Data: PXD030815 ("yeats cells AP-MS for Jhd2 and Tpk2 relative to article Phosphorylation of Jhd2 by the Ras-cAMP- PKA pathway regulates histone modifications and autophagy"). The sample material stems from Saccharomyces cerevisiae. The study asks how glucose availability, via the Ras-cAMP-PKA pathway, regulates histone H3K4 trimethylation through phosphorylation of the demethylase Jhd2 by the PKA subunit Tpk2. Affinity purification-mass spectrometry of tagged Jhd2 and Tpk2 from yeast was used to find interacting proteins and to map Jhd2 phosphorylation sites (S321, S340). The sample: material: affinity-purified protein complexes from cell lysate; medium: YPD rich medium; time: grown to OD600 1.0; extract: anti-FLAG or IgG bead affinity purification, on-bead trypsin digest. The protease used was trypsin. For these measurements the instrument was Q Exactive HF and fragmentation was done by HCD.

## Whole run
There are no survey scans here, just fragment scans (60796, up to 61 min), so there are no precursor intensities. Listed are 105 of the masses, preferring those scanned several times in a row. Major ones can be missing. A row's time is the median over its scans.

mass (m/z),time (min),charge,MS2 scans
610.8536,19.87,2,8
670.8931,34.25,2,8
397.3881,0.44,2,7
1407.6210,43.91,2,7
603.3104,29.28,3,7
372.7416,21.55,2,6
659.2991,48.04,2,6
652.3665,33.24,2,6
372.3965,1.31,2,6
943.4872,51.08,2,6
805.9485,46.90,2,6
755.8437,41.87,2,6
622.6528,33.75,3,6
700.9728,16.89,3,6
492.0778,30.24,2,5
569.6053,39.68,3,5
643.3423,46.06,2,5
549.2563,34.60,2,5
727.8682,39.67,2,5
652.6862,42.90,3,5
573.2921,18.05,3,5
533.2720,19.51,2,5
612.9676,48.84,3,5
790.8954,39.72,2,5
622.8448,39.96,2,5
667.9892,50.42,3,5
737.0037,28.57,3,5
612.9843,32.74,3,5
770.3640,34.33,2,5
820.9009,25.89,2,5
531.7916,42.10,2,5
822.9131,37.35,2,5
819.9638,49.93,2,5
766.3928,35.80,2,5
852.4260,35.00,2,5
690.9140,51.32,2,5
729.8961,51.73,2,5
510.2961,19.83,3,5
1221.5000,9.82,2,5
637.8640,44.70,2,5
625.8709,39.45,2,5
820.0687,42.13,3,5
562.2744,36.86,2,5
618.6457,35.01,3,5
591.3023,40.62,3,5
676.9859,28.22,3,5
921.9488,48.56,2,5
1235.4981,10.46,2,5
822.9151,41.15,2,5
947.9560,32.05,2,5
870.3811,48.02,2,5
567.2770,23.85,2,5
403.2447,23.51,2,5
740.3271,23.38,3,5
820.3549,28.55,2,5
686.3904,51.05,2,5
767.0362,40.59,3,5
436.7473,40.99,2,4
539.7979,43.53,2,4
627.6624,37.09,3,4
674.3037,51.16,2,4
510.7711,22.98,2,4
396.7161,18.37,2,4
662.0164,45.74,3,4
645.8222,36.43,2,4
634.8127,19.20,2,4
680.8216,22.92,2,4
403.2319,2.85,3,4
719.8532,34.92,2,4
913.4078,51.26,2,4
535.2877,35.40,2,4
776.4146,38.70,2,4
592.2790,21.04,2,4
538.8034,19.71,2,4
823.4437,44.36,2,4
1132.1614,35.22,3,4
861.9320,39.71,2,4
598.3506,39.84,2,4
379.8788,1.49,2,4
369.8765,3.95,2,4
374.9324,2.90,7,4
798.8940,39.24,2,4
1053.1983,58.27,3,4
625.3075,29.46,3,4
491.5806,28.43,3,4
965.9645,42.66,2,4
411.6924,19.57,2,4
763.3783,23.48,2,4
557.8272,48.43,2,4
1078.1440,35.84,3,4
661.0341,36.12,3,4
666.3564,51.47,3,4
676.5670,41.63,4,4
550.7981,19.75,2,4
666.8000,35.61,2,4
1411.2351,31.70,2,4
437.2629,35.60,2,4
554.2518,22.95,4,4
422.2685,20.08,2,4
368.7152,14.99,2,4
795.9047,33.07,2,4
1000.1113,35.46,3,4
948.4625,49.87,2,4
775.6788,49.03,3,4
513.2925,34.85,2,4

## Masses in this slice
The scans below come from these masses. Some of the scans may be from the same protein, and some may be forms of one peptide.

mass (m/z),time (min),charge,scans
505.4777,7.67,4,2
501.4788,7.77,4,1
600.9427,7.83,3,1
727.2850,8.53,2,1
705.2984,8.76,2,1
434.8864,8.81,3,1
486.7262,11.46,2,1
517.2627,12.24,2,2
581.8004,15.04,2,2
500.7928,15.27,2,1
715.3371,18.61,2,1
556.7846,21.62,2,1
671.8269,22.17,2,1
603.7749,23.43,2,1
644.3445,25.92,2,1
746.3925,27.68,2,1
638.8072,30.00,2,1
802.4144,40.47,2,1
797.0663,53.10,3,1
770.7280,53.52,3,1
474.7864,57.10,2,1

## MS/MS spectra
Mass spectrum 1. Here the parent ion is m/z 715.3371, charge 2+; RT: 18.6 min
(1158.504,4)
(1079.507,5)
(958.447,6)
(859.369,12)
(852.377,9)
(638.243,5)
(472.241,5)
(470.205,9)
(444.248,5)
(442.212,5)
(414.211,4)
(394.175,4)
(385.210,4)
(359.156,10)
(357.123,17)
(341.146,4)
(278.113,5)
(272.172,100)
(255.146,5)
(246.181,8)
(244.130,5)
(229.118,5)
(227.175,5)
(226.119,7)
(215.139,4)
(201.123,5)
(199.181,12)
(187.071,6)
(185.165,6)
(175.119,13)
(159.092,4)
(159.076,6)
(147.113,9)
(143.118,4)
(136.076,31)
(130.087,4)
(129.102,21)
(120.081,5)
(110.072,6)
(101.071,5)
Fragment matches: 272.172 = y2, 175.119 = y1, 859.369 = y7, 359.156 = b3, 226.119 = b2-H2O, 958.447 = y8, 244.130 = b2, 255.146 = y2-NH3, 472.241 = b4, 201.123 = int(DL-CO), 229.118 = int(DL), 444.248 = a4, 341.146 = b3-H2O, 1158.504 = b10, 385.210 = int(DLVG), 159.092 = imm(W)
Assignment: DKDLVGNWDDPR (prob. 99%)

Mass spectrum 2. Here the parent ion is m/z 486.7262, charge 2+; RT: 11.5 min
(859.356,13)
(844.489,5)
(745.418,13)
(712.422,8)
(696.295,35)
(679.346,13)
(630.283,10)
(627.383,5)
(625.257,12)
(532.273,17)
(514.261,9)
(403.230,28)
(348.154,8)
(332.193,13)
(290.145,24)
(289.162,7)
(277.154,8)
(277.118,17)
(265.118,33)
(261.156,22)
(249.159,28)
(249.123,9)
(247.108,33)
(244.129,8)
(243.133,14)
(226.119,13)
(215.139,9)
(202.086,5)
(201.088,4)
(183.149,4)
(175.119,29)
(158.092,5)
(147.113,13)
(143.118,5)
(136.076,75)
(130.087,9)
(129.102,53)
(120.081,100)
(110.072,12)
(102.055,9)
Fragment matches: 136.076 = imm(Y), 696.295 = y6, 175.119 = y1, 249.159 = a2, 290.145 = y2, 859.356 = y7, 625.257 = y5, 277.154 = b2, 158.092 = y1-NH3
Assignment: IYAGYDDR (prob. 95%)

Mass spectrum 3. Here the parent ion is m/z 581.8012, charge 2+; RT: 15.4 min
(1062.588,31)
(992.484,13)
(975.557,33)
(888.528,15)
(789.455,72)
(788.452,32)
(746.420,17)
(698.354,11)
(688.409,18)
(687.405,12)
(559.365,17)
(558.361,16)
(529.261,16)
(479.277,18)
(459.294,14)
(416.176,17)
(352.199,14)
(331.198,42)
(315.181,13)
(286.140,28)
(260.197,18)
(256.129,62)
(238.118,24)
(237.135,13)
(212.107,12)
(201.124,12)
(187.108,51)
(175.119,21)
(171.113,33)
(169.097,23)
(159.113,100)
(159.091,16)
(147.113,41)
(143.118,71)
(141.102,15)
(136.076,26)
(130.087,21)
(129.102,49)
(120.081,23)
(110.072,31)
Fragment matches: 143.118 = a2, 129.102 = y1-H2O, 331.198 = y3, 147.113 = y1, 171.113 = b2, 286.140 = b3, 130.087 = y1-NH3, 746.420 = y6, 159.091 = imm(W), 459.294 = y4, 992.484 = y8
Assignment: GLDMTWKPSK (prob. 99%)

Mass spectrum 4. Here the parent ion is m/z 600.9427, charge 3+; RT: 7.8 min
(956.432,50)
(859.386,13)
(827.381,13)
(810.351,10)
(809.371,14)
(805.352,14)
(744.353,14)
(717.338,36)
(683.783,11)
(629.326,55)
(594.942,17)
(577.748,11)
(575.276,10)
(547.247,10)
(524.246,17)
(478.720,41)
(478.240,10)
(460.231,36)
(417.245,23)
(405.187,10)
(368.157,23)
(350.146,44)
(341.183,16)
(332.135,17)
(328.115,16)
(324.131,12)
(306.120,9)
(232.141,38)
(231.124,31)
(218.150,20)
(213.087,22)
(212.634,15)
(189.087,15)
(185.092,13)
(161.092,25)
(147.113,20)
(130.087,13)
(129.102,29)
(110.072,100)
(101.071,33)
Fragment matches: 110.072 = imm(H), 629.326 = y6, 956.432 = y9, 350.146 = b3-H2O, 478.720 = y9++, 717.338 = y13++, 101.071 = imm(Q), 129.102 = y1-H2O, 417.245 = y4, 368.157 = b3, 213.087 = b2-H2O, 147.113 = y1, 218.150 = y2, 594.942 = precursor-H2O+++, 524.246 = y14+++, 328.115 = int(PDD), 341.183 = int(PDK), 744.353 = y7, 827.381 = b7-H2O, 130.087 = y1-NH3, 859.386 = y8, 683.783 = b12-H2O++, 577.748 = b10-H2O++, 478.240 = int(HPDK), 547.247 = y10++
Assignment: ETHPDKHPDDPDAQAK (prob. 99%)

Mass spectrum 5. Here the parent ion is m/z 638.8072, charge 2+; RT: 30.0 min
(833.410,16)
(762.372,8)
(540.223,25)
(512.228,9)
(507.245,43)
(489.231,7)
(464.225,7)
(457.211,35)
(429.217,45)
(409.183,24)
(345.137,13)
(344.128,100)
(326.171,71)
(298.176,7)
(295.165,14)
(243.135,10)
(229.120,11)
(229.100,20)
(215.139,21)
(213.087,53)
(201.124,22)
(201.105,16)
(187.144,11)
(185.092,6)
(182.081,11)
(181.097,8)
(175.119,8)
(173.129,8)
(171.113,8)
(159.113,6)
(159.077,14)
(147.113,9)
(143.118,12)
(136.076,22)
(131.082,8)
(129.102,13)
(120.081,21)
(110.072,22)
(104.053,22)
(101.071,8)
Fragment matches: 833.410 = y7, 159.077 = b2, 345.137 = b4, 762.372 = y6, 131.082 = a2, 175.119 = y1
Assignment: SAADVAC[Carbamidomethyl]WGALR (prob. 75%)

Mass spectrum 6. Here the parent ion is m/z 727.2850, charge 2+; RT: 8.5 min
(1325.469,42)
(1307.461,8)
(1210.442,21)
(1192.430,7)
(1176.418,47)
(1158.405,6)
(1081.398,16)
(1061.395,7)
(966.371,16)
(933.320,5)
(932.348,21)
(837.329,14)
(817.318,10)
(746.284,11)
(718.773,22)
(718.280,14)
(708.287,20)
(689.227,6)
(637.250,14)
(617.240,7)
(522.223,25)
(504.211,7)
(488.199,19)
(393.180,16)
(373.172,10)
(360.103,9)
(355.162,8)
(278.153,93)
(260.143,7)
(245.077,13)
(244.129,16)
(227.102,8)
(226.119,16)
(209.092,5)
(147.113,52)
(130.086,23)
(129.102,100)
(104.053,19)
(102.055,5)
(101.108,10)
Fragment matches: 129.102 = y1-H2O, 278.153 = y2, 147.113 = y1, 1176.418 = b10, 1325.469 = y11, 522.223 = y4, 130.086 = y1-NH3, 718.773 = precursor-NH3++, 1210.442 = y10, 932.348 = b8, 708.287 = y6, 488.199 = b4, 104.053 = imm(M), 1081.398 = y9, 966.371 = y8, 393.180 = y3, 244.129 = b2, 226.119 = b2-H2O, 718.280 = precursor-H2O++, 837.329 = y7, 637.250 = y5, 245.077 = int(DE), 746.284 = b6, 373.172 = b3, 101.108 = a1, 817.318 = b7, 360.103 = int(DED), 227.102 = b2-NH3, 1307.461 = b11, 355.162 = b3-H2O, 504.211 = y4-H2O, 617.240 = b5, 260.143 = y2-H2O, 1061.395 = b9, 1192.430 = y10-H2O, 1158.405 = b10-H2O, 102.055 = imm(E)
Assignment: KDEDEEADEDMK (prob. 99%)

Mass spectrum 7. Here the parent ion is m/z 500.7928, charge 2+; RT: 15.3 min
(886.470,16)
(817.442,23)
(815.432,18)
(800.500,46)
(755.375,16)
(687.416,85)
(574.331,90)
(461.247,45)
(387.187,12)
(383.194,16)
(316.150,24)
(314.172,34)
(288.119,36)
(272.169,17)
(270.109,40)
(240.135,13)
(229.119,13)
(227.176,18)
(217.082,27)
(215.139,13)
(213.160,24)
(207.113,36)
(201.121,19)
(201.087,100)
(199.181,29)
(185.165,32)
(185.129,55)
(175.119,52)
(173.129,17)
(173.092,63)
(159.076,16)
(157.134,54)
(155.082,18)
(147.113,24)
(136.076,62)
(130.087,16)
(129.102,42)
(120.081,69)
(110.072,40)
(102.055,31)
Fragment matches: 201.087 = b2, 574.331 = y5, 687.416 = y6, 173.092 = a2, 175.119 = y1, 800.500 = y7, 461.247 = y4, 314.172 = b3, 102.055 = imm(E)
Assignment: AEILINTAR (prob. 99%)

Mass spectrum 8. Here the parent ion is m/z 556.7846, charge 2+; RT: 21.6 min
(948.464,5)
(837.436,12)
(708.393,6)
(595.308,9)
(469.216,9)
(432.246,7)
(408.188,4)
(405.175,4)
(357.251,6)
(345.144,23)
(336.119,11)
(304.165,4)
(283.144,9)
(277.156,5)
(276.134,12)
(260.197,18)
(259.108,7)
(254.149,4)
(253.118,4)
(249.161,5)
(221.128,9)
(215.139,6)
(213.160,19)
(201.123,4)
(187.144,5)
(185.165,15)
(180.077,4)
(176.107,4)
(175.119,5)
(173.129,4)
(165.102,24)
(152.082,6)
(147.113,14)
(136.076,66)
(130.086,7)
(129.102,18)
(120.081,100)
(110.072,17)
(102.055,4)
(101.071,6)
Fragment matches: 120.081 = imm(F), 136.076 = imm(Y), 129.102 = y1-H2O, 260.197 = y2, 147.113 = y1, 276.134 = b2, 837.436 = y7, 336.119 = int(YGD), 595.308 = y5, 130.086 = y1-NH3, 259.108 = b2-NH3, 432.246 = y4, 101.071 = imm(Q), 708.393 = y6, 249.161 = int(LY-CO), 277.156 = int(LY), 102.055 = imm(E), 405.175 = b3
Assignment: FQELYGDIK (prob. 99%)

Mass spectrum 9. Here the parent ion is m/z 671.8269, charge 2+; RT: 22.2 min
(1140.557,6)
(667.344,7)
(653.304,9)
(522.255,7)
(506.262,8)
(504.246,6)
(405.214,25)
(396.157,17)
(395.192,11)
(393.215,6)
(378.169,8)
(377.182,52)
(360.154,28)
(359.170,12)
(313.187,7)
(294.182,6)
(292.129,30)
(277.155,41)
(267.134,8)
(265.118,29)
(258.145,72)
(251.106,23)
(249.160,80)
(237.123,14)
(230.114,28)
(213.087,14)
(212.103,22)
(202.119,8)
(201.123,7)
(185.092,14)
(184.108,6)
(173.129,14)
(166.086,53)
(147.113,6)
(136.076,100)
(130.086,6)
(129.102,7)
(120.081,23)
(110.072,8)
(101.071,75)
Fragment matches: 136.076 = imm(Y), 185.092 = b2-H2O, 667.344 = y5, 1140.557 = y10
Assignment: TTDSSALTYDRL (prob. 55%); PDSQTFEMLFK (prob. 10%)
More than one sequence is compatible with the scan.

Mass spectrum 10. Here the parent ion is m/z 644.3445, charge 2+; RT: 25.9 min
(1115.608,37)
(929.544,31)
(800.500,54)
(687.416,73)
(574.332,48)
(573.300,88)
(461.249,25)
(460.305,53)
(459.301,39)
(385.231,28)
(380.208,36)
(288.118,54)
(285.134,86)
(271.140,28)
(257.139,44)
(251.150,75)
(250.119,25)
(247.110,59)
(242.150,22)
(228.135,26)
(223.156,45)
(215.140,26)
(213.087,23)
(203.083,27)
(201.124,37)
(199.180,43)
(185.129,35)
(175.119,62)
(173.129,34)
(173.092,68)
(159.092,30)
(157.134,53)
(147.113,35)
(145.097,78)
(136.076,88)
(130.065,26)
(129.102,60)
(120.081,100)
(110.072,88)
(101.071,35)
Compared with scan 7, the neutral mass is about 287.10 Da heavier. The peaks in common include scan 7's y1, y4, y5, y6 and y7.
Fragment matches: 145.097 = a2, 687.416 = y6, 173.092 = b2, 175.119 = y1, 288.118 = b3, 800.500 = y7, 574.332 = y5, 1115.608 = y10, 929.544 = y8, 461.249 = y4
Assignment: TADAEILINTAR (prob. 90%)

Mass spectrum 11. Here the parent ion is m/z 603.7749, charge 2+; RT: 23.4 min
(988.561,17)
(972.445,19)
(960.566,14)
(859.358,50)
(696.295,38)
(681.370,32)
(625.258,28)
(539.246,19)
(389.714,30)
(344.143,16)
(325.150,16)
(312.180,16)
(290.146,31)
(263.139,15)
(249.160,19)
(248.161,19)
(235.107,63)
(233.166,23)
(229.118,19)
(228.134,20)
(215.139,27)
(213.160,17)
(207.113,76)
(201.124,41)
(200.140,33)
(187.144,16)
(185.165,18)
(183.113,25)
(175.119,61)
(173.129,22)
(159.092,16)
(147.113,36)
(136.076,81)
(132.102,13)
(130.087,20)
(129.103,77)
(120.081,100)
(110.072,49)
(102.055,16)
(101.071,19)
Against scan 2, this peptide measures about 234.10 Da heavier. Shared peaks include that scan's y1, y2, y5, y6 and y7.
Fragment matches: 120.081 = imm(F), 136.076 = imm(Y), 207.113 = a2, 235.107 = b2, 175.119 = y1, 859.358 = y7, 696.295 = y6, 290.146 = y2, 625.258 = y5, 972.445 = y8
Assignment: SFIYAGYDDR (prob. 99%)

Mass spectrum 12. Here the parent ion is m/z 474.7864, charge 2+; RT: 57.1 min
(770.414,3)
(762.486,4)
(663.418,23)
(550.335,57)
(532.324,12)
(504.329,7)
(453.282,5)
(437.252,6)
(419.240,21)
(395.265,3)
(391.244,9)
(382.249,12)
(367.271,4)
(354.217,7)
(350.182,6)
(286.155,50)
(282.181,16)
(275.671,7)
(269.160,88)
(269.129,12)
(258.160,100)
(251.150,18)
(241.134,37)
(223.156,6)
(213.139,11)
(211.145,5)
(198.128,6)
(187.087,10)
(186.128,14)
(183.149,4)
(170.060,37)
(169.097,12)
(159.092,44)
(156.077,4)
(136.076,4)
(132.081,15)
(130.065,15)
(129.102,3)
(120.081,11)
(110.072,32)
Fragment matches: 258.160 = a2, 269.160 = y2, 550.335 = y5, 286.155 = b2, 159.092 = imm(W), 110.072 = imm(H), 663.418 = y6, 419.240 = int(PAIH), 251.150 = y2-H2O, 282.181 = int(IPA), 382.249 = y3, 169.097 = int(PA), 275.671 = y5++, 453.282 = y4, 211.145 = int(IP), 762.486 = y7, 183.149 = int(IP-CO), 395.265 = int(IPAI)
Assignment: WVIPAIHL (prob. 99%)

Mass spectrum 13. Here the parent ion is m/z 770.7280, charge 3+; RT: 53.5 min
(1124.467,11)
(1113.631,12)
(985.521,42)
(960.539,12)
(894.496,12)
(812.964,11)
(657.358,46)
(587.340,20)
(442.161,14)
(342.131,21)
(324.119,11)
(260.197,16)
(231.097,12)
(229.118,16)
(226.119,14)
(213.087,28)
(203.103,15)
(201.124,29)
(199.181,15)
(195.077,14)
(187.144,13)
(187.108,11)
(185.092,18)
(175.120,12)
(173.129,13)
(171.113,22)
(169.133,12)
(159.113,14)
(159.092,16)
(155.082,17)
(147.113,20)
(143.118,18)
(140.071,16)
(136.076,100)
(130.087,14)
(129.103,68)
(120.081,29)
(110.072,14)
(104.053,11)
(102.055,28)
Fragment matches: 136.076 = imm(Y), 129.103 = y1-H2O, 985.521 = y9, 201.124 = int(DI-CO), 102.055 = a1, 213.087 = b2-H2O, 171.113 = int(LG), 342.131 = b3-H2O, 147.113 = y1, 587.340 = y5, 143.118 = int(LG-CO), 260.197 = y2, 229.118 = int(DI), 203.103 = a2, 130.087 = y1-NH3, 442.161 = int(YYD), 894.496 = y16++, 231.097 = b2, 812.964 = y15++
Assignment: ETEYYDILGIKPEATPTEIK (prob. 90%)

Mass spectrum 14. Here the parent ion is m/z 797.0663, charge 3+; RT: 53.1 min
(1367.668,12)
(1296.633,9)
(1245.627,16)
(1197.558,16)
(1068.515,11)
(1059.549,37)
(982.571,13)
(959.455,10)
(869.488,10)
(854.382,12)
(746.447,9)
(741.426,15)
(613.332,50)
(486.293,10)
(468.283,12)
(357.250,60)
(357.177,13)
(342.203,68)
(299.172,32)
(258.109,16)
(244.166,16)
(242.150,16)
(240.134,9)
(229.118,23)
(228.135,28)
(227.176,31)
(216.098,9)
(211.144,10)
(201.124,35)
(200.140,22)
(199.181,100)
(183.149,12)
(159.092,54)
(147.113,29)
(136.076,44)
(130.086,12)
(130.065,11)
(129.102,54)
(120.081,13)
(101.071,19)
Fragment matches: 199.181 = a2, 342.203 = b3, 357.250 = y3, 129.102 = y1-H2O, 227.176 = b2, 147.113 = y1, 101.071 = imm(Q), 120.081 = imm(F), 357.177 = int(DIQ), 468.283 = y4-H2O, 130.086 = y1-NH3, 486.293 = y4, 746.447 = y6
Assignment: IIDIQESQANC[Carbamidomethyl]SHFFIEPLK (prob. 90%)

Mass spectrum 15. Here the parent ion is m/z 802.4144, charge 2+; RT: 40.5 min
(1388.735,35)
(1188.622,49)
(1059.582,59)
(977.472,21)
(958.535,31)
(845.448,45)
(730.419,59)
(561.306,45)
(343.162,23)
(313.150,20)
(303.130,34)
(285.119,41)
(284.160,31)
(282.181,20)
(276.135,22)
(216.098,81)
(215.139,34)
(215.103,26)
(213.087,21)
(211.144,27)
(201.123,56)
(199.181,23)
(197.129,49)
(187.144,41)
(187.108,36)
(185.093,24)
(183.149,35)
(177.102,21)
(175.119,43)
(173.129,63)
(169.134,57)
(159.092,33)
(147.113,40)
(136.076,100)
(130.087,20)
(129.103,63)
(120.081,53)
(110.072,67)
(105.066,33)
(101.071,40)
Fragment matches: 216.098 = b2, 1059.582 = y9, 730.419 = y6, 1188.622 = y10, 845.448 = y7, 175.119 = y1, 285.119 = b3-H2O, 101.071 = imm(Q), 1388.735 = y12, 303.130 = b3, 958.535 = y8
Assignment: SQSLETLDSQLNLR (prob. 99%)

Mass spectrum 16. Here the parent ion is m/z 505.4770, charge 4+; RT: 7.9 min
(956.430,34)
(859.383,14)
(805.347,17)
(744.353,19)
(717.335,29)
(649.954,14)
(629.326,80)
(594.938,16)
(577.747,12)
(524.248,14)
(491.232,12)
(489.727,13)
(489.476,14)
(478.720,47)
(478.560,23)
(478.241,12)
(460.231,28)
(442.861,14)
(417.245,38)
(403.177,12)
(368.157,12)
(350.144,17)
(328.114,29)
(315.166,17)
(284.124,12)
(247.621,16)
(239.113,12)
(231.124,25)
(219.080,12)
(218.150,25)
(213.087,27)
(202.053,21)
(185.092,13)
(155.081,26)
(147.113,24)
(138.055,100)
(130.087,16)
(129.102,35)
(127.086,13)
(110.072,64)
Against scan 4, this peptide measures about 218.07 Da heavier. Recurring here: that scan's y4, y6, y7, y8, y9, y9++, y13++ and y14+++.
Fragment matches: 629.326 = y6, 110.072 = imm(H), 478.720 = y9++, 417.245 = y4, 129.102 = y1-H2O, 956.430 = y9, 328.114 = int(PDD), 717.335 = y13++, 213.087 = int(PD), 155.081 = b2-CH4SO, 218.150 = y2, 147.113 = y1, 478.560 = y13+++, 744.353 = y7, 350.144 = int(HPD), 315.166 = y6++, 130.087 = y1-NH3, 859.383 = y8, 649.954 = y17+++, 524.248 = y14+++, 489.476 = precursor-CH4SO++++, 489.727 = precursor-CH4SO++++ 13C, 185.092 = int(PD-CO), 368.157 = int(ETH), 239.113 = int(TH), 478.241 = int(HPDK), 219.080 = b2, 284.124 = b3-CH4SO
Assignment: AM[Oxidation]ETHPDKHPDDPDAQAK (prob. 99%)

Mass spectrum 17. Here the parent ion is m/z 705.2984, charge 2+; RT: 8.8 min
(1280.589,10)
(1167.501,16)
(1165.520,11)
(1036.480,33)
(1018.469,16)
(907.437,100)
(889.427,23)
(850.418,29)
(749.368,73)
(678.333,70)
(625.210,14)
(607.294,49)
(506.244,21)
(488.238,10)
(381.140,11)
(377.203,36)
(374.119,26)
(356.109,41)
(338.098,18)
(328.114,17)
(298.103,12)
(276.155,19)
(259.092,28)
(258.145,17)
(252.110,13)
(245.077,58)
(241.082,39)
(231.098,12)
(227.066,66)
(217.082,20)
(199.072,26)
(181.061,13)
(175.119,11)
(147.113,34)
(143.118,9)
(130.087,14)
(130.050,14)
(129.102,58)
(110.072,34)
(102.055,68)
Fragment matches: 907.437 = y9, 749.368 = y7, 678.333 = y6, 102.055 = a1, 227.066 = b2-H2O, 129.102 = y1-H2O, 245.077 = b2, 607.294 = y5, 356.109 = b3-H2O, 241.082 = int(EE-H2O), 377.203 = y3, 147.113 = y1, 1036.480 = y10, 850.418 = y8, 259.092 = int(EE), 374.119 = b3, 889.427 = y9-H2O, 506.244 = y4, 217.082 = a2, 276.155 = y2, 258.145 = y2-H2O, 1018.469 = y10-H2O, 130.087 = y1-NH3, 231.098 = int(TE), 1165.520 = y11, 488.238 = y4-H2O
Assignment: EDEEGTAATETEK (prob. 99%)

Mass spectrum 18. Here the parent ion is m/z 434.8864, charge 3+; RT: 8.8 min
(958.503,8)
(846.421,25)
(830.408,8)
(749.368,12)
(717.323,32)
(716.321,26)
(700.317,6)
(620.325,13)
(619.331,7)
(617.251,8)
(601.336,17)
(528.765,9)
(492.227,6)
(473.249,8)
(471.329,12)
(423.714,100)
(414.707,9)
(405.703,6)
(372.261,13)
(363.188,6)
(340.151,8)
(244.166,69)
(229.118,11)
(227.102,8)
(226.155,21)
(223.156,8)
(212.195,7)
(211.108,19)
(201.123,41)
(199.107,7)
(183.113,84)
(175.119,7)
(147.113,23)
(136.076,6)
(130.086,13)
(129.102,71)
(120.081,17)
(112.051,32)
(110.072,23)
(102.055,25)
Fragment matches: 423.714 = y7++, 129.102 = y1-H2O, 201.123 = a2, 846.421 = y7, 102.055 = a1, 147.113 = y1, 211.108 = b2-H2O, 620.325 = y5, 130.086 = y1-NH3, 749.368 = y6, 229.118 = b2, 414.707 = y7-H2O++, 528.765 = y9-H2O++, 340.151 = b3-H2O, 473.249 = y8++, 700.317 = int(PEKESE), 492.227 = y4, 363.188 = y3
Assignment: EVEVPEKESEK (prob. 99%)

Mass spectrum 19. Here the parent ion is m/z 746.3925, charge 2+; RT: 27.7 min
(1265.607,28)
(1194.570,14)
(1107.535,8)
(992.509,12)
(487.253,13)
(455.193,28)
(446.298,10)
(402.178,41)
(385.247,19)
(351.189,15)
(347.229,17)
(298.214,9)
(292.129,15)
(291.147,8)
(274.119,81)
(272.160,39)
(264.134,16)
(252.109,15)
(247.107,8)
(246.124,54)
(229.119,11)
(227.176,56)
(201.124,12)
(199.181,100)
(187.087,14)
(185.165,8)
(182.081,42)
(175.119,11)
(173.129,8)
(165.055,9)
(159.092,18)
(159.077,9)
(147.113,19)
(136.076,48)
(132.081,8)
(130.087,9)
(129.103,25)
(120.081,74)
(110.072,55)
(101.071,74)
Fragment matches: 199.181 = a2, 227.176 = b2, 272.160 = int(IAS), 1265.607 = y12, 129.103 = y1-H2O, 147.113 = y1, 385.247 = b4, 347.229 = y3, 1194.570 = y11, 992.509 = y9, 446.298 = y4, 298.214 = b3, 130.087 = y1-NH3, 1107.535 = y10
Assignment: IIASDGSEC[Carbamidomethyl]IVSIK (prob. 99%)

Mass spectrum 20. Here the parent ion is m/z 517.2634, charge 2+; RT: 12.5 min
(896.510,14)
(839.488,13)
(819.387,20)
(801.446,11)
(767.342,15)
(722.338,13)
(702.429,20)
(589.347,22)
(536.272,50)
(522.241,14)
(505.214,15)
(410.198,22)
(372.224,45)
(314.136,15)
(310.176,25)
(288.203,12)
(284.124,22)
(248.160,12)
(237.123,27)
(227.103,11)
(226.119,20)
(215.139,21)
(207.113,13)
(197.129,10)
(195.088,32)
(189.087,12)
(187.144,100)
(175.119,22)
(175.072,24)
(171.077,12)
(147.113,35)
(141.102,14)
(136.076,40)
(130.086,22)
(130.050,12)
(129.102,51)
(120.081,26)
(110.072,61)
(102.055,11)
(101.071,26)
Fragment matches: 187.144 = a2, 129.102 = y1-H2O, 536.272 = y4, 136.076 = imm(Y), 147.113 = y1, 310.176 = y2, 410.198 = y7++, 284.124 = int(PAD), 130.086 = y1-NH3, 215.139 = b2, 819.387 = y7, 722.338 = y6, 102.055 = imm(E), 197.129 = b2-H2O
Assignment: TLPADPEYK (prob. 99%)

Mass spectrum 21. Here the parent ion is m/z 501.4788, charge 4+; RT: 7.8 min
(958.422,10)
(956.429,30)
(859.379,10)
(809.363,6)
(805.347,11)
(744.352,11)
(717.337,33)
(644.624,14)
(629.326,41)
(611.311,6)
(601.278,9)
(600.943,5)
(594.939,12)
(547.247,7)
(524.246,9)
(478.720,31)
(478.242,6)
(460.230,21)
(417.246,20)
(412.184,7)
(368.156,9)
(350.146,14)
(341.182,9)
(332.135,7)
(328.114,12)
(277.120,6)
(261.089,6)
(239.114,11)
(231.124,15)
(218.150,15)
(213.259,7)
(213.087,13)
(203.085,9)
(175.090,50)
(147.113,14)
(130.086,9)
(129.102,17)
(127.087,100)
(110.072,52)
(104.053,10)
Compared with scan 16, this peptide measures about 15.99 Da lighter. Shared peaks include scan 16's y2, y4, y6, y7, y8, y9, y9++ and y13++. Shifted by that mass, divided by the ion's charge: scan 16's b2 to 203.085, y17+++ to 644.624.
Fragment matches: 110.072 = imm(H), 175.090 = a2, 629.326 = y6, 717.337 = y13++, 478.720 = y9++, 956.429 = y9, 417.246 = y4, 129.102 = y1-H2O, 218.150 = y2, 350.146 = int(HPD), 147.113 = y1, 644.624 = y17+++, 213.087 = int(PD), 328.114 = int(PDD), 744.352 = y7, 239.114 = int(TH), 104.053 = imm(M), 859.379 = y8, 130.086 = y1-NH3, 601.278 = y16+++ 13C, 368.156 = int(ETH), 203.085 = b2, 341.182 = int(PDK), 412.184 = int(PDAQ), 547.247 = y10++, 478.242 = int(HPDK), 611.311 = y6-H2O, 261.089 = int(ME), 600.943 = y16+++
Assignment: AMETHPDKHPDDPDAQAK (prob. 99%)

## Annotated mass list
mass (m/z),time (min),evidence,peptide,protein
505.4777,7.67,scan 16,AM[Oxidation]ETHPDKHPDDPDAQAK,CAJ1
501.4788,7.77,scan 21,AMETHPDKHPDDPDAQAK,CAJ1
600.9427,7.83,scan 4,ETHPDKHPDDPDAQAK,CAJ1
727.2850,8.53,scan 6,KDEDEEADEDMK,PRE9
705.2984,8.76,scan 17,EDEEGTAATETEK,CAJ1
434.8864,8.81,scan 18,EVEVPEKESEK,DBP3
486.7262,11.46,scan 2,IYAGYDDR,PRE9
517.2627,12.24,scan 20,TLPADPEYK,YNL134C
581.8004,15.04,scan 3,GLDMTWKPSK,YNL134C
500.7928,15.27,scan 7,AEILINTAR,PRE9
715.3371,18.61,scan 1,DKDLVGNWDDPR,GUS1
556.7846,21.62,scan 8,FQELYGDIK,TAN1
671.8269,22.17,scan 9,TTDSSALTYDRL (uncertain),"PRE9, if the peptide is right"
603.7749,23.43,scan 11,SFIYAGYDDR,PRE9
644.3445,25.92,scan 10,TADAEILINTAR,PRE9
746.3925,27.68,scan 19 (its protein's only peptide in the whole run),IIASDGSEC[Carbamidomethyl]IVSIK,RRP42 (rests on one peptide)
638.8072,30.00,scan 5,SAADVAC[Carbamidomethyl]WGALR (uncertain),"GUS1, if the peptide is right"
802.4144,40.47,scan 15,SQSLETLDSQLNLR,GUS1
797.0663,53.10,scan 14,IIDIQESQANC[Carbamidomethyl]SHFFIEPLK,YVH1
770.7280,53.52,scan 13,ETEYYDILGIKPEATPTEIK,CAJ1
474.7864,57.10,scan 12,WVIPAIHL,YVH1

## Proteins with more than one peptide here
- Scans 1 and 15: 2 peptides of Glutamate--tRNA ligase, cytoplasmic (GUS1, P46655). These scans cover residues 95-108 and 448-459 of its 708 residues. Scan 5 may belong here too.
- Scans 2, 6, 7, 10 and 11: 5 peptides of Proteasome subunit alpha type-3 (PRE9, P23638). These scans cover residues 81-92, 134-143 and 247-258 of its 258 residues. Scan 9 may belong here too.
- Scans 3 and 20: 2 peptides of Uncharacterized protein YNL134C (YNL134C, P53912). These scans cover residues 162-171 and 312-320 of its 376 residues.
- Scans 4, 13, 16, 17 and 21: 4 peptides of Protein CAJ1 (CAJ1, P39101). These scans cover residues 4-23, 30-47 and 120-132 of its 391 residues.
- Scans 12 and 14: 2 peptides of Tyrosine-protein phosphatase YVH1 (YVH1, Q02256). These scans cover residues 270-289 and 329-336 of its 364 residues.